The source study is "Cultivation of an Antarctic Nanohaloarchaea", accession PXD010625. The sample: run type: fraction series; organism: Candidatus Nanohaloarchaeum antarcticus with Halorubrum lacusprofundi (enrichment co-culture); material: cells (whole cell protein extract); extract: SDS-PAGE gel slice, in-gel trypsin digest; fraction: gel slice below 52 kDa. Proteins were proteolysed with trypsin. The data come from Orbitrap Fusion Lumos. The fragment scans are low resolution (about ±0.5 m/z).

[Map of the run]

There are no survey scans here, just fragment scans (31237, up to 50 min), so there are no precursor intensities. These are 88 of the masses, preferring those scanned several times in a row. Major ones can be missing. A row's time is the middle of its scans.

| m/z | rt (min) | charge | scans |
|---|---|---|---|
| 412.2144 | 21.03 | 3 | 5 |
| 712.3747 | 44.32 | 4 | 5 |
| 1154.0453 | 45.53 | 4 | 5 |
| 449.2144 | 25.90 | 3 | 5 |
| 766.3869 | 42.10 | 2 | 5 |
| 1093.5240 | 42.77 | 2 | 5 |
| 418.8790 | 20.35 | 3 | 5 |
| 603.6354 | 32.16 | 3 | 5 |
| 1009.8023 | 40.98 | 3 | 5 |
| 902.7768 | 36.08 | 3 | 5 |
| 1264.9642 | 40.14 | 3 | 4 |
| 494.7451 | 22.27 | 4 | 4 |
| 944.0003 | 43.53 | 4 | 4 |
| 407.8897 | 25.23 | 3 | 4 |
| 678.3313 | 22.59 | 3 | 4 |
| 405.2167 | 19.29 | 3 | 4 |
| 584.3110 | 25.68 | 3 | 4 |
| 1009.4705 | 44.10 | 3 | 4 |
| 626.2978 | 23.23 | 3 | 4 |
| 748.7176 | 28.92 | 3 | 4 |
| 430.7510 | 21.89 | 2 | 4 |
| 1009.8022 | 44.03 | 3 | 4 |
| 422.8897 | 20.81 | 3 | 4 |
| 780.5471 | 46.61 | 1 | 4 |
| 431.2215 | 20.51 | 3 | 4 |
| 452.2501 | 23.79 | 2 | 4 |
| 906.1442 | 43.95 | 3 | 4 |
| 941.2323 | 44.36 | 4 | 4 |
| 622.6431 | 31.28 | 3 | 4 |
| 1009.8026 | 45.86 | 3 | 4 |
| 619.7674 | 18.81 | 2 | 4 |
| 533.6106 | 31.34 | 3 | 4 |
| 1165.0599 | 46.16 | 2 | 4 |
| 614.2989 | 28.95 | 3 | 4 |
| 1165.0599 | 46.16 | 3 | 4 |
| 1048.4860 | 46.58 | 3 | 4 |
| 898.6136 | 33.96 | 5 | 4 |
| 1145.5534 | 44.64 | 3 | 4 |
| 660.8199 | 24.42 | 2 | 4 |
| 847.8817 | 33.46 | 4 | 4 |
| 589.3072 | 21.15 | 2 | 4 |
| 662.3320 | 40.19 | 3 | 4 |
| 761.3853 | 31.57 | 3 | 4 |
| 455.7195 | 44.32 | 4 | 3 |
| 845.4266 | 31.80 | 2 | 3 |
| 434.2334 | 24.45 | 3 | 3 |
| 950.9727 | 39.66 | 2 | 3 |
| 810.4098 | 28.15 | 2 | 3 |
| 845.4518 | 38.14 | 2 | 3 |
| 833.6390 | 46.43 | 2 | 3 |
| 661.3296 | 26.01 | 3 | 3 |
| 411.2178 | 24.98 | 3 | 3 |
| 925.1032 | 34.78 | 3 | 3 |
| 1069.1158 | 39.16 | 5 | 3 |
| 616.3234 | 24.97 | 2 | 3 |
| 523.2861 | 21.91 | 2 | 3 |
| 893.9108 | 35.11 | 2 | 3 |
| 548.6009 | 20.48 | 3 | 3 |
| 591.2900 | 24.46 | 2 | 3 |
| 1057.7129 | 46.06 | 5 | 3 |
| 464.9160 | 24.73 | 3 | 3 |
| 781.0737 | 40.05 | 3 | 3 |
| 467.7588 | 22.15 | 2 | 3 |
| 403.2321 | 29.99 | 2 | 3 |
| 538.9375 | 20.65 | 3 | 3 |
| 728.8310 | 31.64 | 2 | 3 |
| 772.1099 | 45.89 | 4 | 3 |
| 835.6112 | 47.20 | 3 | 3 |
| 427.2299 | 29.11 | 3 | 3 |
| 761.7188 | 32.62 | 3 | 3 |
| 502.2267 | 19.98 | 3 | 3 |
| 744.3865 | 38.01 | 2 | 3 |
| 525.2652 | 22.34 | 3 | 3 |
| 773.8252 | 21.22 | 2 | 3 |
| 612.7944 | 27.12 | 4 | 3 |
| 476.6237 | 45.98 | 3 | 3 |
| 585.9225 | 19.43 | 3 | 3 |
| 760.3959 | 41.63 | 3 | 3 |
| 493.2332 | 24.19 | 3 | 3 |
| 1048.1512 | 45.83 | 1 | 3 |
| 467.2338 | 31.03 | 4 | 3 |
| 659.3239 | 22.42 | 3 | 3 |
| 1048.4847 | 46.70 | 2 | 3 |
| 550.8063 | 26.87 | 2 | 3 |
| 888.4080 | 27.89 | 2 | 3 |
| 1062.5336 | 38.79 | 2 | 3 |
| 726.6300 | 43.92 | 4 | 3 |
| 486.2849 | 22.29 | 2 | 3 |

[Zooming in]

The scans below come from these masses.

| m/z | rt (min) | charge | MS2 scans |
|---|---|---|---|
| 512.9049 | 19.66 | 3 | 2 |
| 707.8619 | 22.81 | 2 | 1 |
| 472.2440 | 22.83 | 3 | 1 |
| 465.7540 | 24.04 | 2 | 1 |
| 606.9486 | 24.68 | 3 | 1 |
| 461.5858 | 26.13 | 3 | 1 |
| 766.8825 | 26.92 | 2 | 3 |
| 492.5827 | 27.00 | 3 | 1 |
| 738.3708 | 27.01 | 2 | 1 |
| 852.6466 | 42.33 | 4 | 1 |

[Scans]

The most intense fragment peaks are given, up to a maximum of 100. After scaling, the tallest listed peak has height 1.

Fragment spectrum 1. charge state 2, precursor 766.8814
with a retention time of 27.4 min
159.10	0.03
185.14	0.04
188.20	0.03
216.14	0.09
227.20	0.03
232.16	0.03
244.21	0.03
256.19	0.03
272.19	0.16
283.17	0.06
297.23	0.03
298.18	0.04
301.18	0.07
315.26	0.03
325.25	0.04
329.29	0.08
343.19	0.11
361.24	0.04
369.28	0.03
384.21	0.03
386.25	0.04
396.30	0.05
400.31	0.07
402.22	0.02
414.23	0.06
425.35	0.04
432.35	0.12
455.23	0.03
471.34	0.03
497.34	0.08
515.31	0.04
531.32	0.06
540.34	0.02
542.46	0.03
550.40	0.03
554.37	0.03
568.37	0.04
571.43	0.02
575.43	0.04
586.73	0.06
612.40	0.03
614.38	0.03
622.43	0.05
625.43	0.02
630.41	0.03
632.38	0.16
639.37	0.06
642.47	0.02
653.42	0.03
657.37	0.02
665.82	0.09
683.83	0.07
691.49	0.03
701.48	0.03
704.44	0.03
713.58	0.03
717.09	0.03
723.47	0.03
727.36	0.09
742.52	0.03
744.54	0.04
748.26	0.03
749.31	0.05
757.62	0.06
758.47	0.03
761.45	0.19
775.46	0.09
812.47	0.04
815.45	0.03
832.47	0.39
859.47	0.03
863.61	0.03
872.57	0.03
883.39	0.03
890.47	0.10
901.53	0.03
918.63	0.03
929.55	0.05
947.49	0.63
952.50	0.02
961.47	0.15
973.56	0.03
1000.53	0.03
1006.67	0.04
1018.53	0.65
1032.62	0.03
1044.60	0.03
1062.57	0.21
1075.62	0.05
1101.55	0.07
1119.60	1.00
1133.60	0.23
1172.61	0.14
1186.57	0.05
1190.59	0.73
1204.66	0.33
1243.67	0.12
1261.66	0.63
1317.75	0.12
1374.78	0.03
Rank 1: SAIAATADAETVAE[Carbamidomethyl]R, weak, 60%; or other, weak, 40%
Fragment ions: 159.10 b2 | 244.21 a3 | 272.19 b3 | 315.26 a4 | 325.25 b4-18 | 343.19 b4 or y2-18 | 361.24 y2 | 386.25 a5 | 396.30 b5-18 | 432.35 y3 | 497.34 b6-18 | 515.31 b6 | 531.32 y4 | 568.37 b7-18 | 614.38 y5-18 | 632.38 y5 | 701.48 b8 | 761.45 y6 | 815.45 y7-17 | 832.47 y7 | 883.39 b10-18 | 901.53 b10 | 929.55 y8-18 | 947.49 y8 | 1000.53 y9-18 | 1018.53 y9 | 1119.60 y10 | 1172.61 b13 | 1190.59 y11 | 1243.67 y12-18 | 1261.66 y12 | 1374.78 y13

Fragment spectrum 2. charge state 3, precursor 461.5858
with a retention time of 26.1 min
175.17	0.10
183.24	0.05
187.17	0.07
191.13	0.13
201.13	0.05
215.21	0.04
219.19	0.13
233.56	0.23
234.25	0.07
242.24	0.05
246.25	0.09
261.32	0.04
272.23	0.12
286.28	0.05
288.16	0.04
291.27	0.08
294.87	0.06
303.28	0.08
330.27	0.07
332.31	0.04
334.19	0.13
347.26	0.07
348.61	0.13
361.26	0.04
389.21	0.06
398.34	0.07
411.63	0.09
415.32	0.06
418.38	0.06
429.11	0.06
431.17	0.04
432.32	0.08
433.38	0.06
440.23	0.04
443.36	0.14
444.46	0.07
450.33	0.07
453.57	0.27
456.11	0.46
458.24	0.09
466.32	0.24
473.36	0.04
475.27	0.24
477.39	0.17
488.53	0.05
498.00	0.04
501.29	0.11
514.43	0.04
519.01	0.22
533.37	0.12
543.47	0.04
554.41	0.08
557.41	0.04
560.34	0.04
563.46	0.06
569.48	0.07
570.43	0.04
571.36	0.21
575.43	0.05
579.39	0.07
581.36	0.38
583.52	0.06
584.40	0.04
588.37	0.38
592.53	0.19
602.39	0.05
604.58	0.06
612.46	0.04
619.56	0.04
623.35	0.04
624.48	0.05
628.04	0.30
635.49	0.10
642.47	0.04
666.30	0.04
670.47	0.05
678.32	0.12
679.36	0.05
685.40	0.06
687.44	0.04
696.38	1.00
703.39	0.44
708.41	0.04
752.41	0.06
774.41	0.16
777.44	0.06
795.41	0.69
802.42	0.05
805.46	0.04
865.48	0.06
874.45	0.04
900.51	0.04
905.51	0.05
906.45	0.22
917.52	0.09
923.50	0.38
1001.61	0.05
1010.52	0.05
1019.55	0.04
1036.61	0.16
Rank 1: KAFLQVDDYKR, very strong, 99%
Fragment ions: 175.17 y1 | 291.27 y4^2+ | 303.28 y2 | 347.26 b3 | 348.61 y5^2+ | 398.34 y6^2+ | 432.32 a4 | 443.36 b4-17 | 466.32 y3 | 519.01 y8^2+ | 571.36 b5-17 | 581.36 y4 | 588.37 b5 | 592.53 y9^2+ | 628.04 y10^2+ | 678.32 y5-18 | 687.44 b6 | 696.38 y5 | 795.41 y6 | 802.42 b7 | 906.45 y7-17 | 917.52 b8 | 923.50 y7 | 1036.61 y8

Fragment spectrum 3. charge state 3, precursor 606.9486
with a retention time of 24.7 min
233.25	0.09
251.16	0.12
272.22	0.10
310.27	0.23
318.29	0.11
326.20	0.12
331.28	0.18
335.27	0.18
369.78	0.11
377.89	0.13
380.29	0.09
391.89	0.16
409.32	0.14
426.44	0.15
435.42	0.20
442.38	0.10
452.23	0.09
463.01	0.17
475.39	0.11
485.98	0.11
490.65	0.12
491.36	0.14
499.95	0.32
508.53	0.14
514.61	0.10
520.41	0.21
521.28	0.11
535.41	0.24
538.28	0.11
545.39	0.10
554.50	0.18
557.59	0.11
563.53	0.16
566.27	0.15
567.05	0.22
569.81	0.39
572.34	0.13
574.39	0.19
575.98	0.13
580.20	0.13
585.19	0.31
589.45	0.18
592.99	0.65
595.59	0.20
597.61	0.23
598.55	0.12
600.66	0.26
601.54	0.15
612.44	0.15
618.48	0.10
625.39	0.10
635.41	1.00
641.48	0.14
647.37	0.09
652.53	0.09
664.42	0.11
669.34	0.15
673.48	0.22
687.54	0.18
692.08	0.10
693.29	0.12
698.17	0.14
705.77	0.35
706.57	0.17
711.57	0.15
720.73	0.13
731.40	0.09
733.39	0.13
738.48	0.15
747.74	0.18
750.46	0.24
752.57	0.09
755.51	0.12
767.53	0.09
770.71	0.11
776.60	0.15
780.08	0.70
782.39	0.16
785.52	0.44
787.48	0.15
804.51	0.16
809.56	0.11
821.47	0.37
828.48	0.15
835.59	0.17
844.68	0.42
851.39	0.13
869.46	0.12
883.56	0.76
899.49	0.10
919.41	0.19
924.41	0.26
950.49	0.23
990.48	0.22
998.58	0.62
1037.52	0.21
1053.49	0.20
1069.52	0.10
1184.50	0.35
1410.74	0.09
Rank 1: MEHRDLSEADPEVYK, very strong, 99%
Fragment ions: 310.27 y2 | 335.27 b5^2+ | 391.89 b6^2+ | 409.32 y3 | 426.44 b7-18^2+ | 435.42 b7^2+ | 499.95 b8^2+ | 535.41 b9^2+ | 538.28 y4 | 575.98 y10^2+ | 592.99 b10^2+ | 635.41 y5 | 641.48 b11^2+ | 669.34 b5 | 705.77 b12^2+ | 711.57 y12^2+ | 733.39 y6-17 | 750.46 y6 | 755.51 b13^2+ | 780.08 y13^2+ | 782.39 b6 | 821.47 y7 | 844.68 y14^2+ | 869.46 b7 | 950.49 y8 | 998.58 b8 | 1037.52 y9 | 1069.52 b9 | 1184.50 b10 | 1410.74 b12

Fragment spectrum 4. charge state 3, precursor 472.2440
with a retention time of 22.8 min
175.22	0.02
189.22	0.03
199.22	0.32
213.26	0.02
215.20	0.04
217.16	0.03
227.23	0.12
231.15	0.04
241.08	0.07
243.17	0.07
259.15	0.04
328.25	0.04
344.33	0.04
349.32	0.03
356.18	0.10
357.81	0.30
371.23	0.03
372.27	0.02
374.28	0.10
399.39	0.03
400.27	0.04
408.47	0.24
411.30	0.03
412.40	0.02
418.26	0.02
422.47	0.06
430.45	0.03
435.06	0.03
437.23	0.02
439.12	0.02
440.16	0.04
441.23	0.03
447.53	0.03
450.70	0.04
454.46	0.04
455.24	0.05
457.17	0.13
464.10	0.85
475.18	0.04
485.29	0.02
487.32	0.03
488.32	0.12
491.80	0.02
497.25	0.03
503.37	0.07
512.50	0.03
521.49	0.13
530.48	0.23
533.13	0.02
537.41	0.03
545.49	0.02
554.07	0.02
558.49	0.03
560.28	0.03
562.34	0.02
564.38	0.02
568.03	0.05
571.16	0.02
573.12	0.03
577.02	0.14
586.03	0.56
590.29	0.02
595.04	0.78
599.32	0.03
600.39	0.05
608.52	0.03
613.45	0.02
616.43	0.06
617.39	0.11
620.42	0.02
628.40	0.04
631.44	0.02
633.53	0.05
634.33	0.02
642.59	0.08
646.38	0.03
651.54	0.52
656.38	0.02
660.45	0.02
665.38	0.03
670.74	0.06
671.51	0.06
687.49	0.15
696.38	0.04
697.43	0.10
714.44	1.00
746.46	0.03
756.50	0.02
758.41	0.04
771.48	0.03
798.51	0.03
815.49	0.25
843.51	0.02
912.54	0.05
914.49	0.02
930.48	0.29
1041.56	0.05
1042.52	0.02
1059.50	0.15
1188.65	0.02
Rank 1: LLEEDTPENRAK, very strong, 99%
Fragment ions: 199.22 a2 | 227.23 b2 | 328.25 a3 | 356.18 b3 | 357.81 y6^2+ | 374.28 y3 | 408.47 y7^2+ | 464.10 b8^2+ | 485.29 b4 | 488.32 y4 | 521.49 b9^2+ or y9-18^2+ | 530.48 y9^2+ | 586.03 y10-18^2+ | 595.04 y10^2+ | 617.39 y5 | 651.54 y11^2+ | 697.43 y6-17 | 714.44 y6 | 815.49 y7 | 930.48 y8 | 1059.50 y9 | 1188.65 y10

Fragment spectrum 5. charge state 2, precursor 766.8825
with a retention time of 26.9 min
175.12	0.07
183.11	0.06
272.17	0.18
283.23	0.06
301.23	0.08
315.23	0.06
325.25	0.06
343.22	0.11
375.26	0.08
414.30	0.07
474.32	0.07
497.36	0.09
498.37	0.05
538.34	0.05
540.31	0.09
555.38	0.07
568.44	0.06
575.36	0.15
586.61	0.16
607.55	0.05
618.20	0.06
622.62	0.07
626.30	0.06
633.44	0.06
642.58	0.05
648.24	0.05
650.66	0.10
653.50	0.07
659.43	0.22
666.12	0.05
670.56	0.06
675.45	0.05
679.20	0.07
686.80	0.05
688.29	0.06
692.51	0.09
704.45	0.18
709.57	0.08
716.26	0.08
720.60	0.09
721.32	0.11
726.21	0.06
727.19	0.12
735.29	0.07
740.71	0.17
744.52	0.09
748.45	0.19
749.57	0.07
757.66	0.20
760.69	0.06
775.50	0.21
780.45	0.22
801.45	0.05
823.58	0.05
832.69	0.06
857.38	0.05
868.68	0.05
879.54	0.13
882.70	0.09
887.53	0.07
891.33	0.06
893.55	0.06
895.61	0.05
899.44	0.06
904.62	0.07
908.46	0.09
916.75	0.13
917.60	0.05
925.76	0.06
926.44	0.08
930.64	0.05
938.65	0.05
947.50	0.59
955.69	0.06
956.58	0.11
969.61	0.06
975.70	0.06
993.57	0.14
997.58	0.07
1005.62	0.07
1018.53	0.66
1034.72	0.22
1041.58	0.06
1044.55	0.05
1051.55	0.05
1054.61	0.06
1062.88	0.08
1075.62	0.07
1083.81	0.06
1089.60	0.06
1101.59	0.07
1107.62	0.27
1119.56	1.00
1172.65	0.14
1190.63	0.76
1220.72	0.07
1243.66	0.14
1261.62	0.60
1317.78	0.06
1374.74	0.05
Rank 1: SAIAATAD[Carbamidomethyl]AETVAER, moderate, 75%; or other, very weak, 25%
Fragment ions: 175.12 y1 | 272.17 b3 | 315.23 a4 | 325.25 b4-18 | 343.22 b4 | 375.26 y3 | 414.30 b5 | 474.32 y4 | 497.36 b6-18 | 568.44 b7-18 | 575.36 y5 | 704.45 y6 | 775.50 y7 | 801.45 a9 | 947.50 y8 | 1018.53 y9 | 1041.58 b11-18 | 1101.59 y10-18 | 1119.56 y10 | 1172.65 y11-18 | 1190.63 y11 | 1243.66 y12-18 | 1261.62 y12 | 1374.74 y13

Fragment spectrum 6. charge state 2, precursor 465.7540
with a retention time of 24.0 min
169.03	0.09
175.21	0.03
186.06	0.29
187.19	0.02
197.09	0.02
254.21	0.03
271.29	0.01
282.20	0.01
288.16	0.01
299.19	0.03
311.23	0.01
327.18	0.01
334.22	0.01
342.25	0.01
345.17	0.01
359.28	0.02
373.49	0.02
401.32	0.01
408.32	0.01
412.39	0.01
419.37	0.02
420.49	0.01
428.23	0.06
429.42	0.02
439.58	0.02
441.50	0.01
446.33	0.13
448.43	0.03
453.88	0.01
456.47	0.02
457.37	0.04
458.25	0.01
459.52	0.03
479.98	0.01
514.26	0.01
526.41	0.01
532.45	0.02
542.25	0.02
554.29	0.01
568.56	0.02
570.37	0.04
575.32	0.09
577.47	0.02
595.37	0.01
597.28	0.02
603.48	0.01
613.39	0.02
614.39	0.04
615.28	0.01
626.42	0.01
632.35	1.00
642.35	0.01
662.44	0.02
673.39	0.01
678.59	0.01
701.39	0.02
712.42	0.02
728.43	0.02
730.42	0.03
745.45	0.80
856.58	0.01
Rank 1: GQIGESAIR, very strong, 99%
Fragment ions: 169.03 b2-17 | 175.21 y1 | 186.06 b2 | 299.19 b3 | 359.28 y3 | 446.33 y4 | 575.32 y5 | 614.39 y6-18 | 632.35 y6 | 745.45 y7

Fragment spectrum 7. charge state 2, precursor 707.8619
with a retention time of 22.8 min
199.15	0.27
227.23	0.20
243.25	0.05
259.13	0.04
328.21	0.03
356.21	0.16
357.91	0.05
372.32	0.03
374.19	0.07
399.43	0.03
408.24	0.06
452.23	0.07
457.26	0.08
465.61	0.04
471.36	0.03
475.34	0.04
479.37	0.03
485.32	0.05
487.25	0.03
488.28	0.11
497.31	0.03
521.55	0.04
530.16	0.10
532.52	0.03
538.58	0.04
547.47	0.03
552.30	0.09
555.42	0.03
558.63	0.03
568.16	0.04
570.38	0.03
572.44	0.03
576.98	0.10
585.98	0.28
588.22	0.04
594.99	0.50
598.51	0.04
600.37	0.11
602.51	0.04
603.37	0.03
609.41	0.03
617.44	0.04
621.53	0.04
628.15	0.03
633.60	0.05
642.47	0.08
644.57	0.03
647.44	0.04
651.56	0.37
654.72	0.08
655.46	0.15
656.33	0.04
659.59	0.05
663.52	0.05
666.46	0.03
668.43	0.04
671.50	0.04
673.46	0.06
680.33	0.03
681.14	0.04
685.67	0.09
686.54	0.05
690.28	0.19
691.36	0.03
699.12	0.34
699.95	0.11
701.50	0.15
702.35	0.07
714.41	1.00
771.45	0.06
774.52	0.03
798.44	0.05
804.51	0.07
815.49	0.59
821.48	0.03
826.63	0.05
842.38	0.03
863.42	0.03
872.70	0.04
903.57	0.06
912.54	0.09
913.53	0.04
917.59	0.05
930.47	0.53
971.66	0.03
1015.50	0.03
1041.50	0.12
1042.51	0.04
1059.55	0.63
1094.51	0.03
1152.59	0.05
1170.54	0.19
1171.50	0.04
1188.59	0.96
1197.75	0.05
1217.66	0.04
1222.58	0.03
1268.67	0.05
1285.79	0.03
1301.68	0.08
Same neutral mass as scan 4, in a different charge state and at about the same time. Recurring here: that scan's y6, y7, y8, y9, y9^2+, y10, y10^2+ and y11^2+.
Rank 1: LLEEDTPENRAK, very strong, 99%
Fragment ions: 199.15 a2 | 227.23 b2 | 328.21 a3 | 356.21 b3 | 457.26 a4 | 471.36 y4-17 | 485.32 b4 | 488.28 y4 | 530.16 y9^2+ | 585.98 y10-18^2+ | 594.99 y10^2+ | 600.37 b5 | 617.44 y5 | 651.56 y11^2+ | 699.12 parent-18^2+ | 701.50 b6 | 702.35 b6 13C | 714.41 y6 | 815.49 y7 | 912.54 y8-18 | 930.47 y8 | 1041.50 b9 | 1059.55 y9 | 1170.54 y10-18 | 1188.59 y10 | 1197.75 b10 | 1268.67 b11 | 1301.68 y11

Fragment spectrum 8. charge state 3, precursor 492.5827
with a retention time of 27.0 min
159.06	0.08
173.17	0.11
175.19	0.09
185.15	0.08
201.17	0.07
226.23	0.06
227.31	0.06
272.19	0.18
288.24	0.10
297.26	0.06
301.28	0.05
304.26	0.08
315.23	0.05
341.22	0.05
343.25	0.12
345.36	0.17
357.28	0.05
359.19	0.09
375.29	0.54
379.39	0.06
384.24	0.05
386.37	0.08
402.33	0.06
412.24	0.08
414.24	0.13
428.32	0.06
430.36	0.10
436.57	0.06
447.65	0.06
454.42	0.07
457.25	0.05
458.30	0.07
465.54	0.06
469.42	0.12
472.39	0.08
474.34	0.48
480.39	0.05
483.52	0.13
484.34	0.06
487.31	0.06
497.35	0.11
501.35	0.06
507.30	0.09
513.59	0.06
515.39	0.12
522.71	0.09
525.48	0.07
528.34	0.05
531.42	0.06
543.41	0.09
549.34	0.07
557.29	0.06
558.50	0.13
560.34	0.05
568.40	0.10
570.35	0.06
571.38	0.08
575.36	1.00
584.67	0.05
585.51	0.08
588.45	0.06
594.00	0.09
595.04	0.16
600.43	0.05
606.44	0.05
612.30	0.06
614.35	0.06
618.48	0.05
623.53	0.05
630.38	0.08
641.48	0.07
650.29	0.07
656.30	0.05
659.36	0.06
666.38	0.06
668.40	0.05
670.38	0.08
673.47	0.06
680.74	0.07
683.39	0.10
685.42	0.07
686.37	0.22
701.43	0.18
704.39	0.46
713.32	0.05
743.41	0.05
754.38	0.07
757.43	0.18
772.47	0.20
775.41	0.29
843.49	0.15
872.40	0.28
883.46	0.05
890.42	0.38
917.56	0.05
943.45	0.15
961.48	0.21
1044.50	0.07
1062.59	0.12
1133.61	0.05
Rank 1: SAIAATADAETVAER, very strong, 99%
Fragment ions: 159.06 b2 | 175.19 y1 | 272.19 b3 | 288.24 y5^2+ | 304.26 y2 | 343.25 b4 | 357.28 y3-18 | 375.29 y3 | 414.24 b5 | 457.25 y4-17 | 474.34 y4 | 497.35 b6-18 | 515.39 b6 | 568.40 b7-18 | 575.36 y5 | 594.00 y12-18^2+ | 659.36 y13^2+ | 683.39 b8-18 | 701.43 b8 | 704.39 y6 | 754.38 b9-18 | 757.43 y7-18 | 772.47 b9 | 775.41 y7 | 883.46 b10-18 | 890.42 y8 | 943.45 y9-18 | 961.48 y9 | 1062.59 y10 | 1133.61 y11

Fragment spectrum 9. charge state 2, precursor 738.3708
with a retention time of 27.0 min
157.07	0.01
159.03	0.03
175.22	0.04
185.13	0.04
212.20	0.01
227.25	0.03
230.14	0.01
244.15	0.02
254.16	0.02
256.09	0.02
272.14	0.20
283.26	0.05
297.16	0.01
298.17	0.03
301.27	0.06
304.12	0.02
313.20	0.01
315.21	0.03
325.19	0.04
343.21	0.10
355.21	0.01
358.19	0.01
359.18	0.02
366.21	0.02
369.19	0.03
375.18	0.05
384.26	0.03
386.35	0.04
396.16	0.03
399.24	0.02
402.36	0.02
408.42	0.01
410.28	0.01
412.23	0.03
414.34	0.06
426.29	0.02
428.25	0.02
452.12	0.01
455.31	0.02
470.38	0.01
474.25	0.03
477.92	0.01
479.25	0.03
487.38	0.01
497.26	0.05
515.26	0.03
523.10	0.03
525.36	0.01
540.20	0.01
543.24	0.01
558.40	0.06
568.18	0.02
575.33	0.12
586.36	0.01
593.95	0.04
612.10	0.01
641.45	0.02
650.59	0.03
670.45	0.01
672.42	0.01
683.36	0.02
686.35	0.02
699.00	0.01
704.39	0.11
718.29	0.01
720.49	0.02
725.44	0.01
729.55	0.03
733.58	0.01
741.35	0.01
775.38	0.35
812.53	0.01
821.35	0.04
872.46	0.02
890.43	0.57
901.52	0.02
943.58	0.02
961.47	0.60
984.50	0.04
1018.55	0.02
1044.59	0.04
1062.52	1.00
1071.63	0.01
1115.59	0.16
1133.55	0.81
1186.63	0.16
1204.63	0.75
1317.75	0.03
The same neutral mass as scan 8, at another charge and at about the same time. Shared peaks include scan 8's y4, y5, y6, y7, y8, y9, y10 and y11.
Rank 1: SAIAATADAETVAER, very strong, 99%
Fragment ions: 159.03 b2 | 175.22 y1 | 272.14 b3 | 315.21 a4 | 325.19 b4-18 | 343.21 b4 | 375.18 y3 | 386.35 a5 | 396.16 b5-18 | 414.34 b5 | 474.25 y4 | 497.26 b6-18 | 515.26 b6 | 575.33 y5 | 704.39 y6 | 729.55 parent-18^2+ | 775.38 y7 | 872.46 y8-18 | 890.43 y8 | 901.52 b10 | 961.47 y9 | 984.50 b11-18 | 1044.59 y10-18 | 1062.52 y10 | 1115.59 y11-18 | 1133.55 y11 | 1186.63 y12-18 | 1204.63 y12 | 1317.75 y13

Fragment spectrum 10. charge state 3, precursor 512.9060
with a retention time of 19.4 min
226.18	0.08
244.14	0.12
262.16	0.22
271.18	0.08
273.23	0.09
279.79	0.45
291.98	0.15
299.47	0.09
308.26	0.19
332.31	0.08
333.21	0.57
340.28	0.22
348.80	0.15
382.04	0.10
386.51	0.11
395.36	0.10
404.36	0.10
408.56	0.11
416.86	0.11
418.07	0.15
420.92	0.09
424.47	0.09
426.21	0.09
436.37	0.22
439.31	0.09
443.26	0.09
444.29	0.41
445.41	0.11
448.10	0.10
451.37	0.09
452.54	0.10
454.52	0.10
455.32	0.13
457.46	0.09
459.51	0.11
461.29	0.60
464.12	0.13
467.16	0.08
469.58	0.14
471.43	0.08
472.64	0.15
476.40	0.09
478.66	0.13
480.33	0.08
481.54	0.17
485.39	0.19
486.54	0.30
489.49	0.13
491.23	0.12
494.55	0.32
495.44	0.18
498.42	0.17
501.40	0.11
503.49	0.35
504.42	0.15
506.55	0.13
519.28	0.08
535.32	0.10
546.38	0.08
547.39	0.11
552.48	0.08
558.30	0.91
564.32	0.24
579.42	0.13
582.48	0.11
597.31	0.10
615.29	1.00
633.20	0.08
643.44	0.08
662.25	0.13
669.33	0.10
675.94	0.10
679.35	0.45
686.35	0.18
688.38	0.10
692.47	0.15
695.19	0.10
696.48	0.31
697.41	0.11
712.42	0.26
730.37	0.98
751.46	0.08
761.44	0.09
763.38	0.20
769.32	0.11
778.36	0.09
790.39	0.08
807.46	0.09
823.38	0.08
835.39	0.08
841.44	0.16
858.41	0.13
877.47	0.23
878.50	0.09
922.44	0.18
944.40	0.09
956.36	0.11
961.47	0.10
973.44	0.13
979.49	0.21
Rank 1: GSKYQDQDGPQASR, very strong, 99%
Fragment ions: 244.14 y2-18 | 262.16 y2 | 273.23 b3 | 279.79 y5^2+ | 333.21 y3 | 404.36 b7^2+ | 443.26 y4-18 | 444.29 y4-17 | 445.41 y4-17 13C | 461.29 y4 | 558.30 y5 | 564.32 b5 | 597.31 y6-18 | 615.29 y6 | 679.35 b6 | 730.37 y7 | 807.46 b7 | 858.41 y8 | 922.44 b8 | 973.44 y9 | 979.49 b9

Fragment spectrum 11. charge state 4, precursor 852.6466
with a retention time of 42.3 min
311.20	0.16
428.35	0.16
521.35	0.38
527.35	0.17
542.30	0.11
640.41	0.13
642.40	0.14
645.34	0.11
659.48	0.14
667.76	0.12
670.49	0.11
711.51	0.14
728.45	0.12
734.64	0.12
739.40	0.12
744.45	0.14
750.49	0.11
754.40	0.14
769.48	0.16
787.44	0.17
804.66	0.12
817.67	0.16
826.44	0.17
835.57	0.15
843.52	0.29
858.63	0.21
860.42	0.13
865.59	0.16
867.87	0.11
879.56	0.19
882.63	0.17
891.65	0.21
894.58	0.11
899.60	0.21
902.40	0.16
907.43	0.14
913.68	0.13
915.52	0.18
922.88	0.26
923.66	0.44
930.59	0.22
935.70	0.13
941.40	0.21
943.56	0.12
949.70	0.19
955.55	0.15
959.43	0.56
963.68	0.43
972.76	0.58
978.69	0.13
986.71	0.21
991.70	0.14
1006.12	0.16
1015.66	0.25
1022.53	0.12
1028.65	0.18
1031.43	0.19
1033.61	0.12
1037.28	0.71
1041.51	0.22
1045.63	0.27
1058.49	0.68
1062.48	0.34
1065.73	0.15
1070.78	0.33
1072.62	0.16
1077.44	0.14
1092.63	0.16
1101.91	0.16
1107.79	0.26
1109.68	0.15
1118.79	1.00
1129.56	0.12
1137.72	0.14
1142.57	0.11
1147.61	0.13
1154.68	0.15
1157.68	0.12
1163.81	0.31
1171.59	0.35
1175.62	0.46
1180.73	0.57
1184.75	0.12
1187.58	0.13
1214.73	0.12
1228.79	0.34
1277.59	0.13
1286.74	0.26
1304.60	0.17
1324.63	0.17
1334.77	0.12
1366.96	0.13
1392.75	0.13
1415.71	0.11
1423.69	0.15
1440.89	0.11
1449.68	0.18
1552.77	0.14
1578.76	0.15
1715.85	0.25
Rank 1: VVDNVDSDDVIYEVGERVVELC[Carbamidomethyl]DEHPLYE at M+1, very strong, 99%
Fragment ions: 311.20 y2 | 428.35 b4 | 521.35 y4 | 527.35 b5 | 642.40 b6 | 787.44 y6 | 826.44 b8-18 | 894.58 y14^2+ | 902.40 y7 | 941.40 b9-18 | 959.43 b9 | 963.68 y16-18^2+ | 972.76 y16^2+ | 1037.28 y17^2+ | 1041.51 b10-17 | 1058.49 b10 | 1062.48 y8 | 1118.79 y18^2+ | 1171.59 b11 | 1175.62 y9 | 1304.60 y10 | 1334.77 b12 | 1440.89 y24^2+

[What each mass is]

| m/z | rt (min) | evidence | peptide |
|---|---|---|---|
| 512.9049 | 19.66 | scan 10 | GSKYQDQDGPQASR |
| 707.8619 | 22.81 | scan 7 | LLEEDTPENRAK |
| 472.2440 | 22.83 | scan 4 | LLEEDTPENRAK |
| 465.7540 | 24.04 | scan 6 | GQIGESAIR |
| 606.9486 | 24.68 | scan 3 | MEHRDLSEADPEVYK |
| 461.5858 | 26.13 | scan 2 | KAFLQVDDYKR |
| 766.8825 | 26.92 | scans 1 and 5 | SAIAATAD[Carbamidomethyl]AETVAER (uncertain) |
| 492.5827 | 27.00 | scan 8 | SAIAATADAETVAER |
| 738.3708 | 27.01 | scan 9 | SAIAATADAETVAER |
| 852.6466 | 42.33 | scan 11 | VVDNVDSDDVIYEVGERVVELC[Carbamidomethyl]DEHPLYE at M+1 |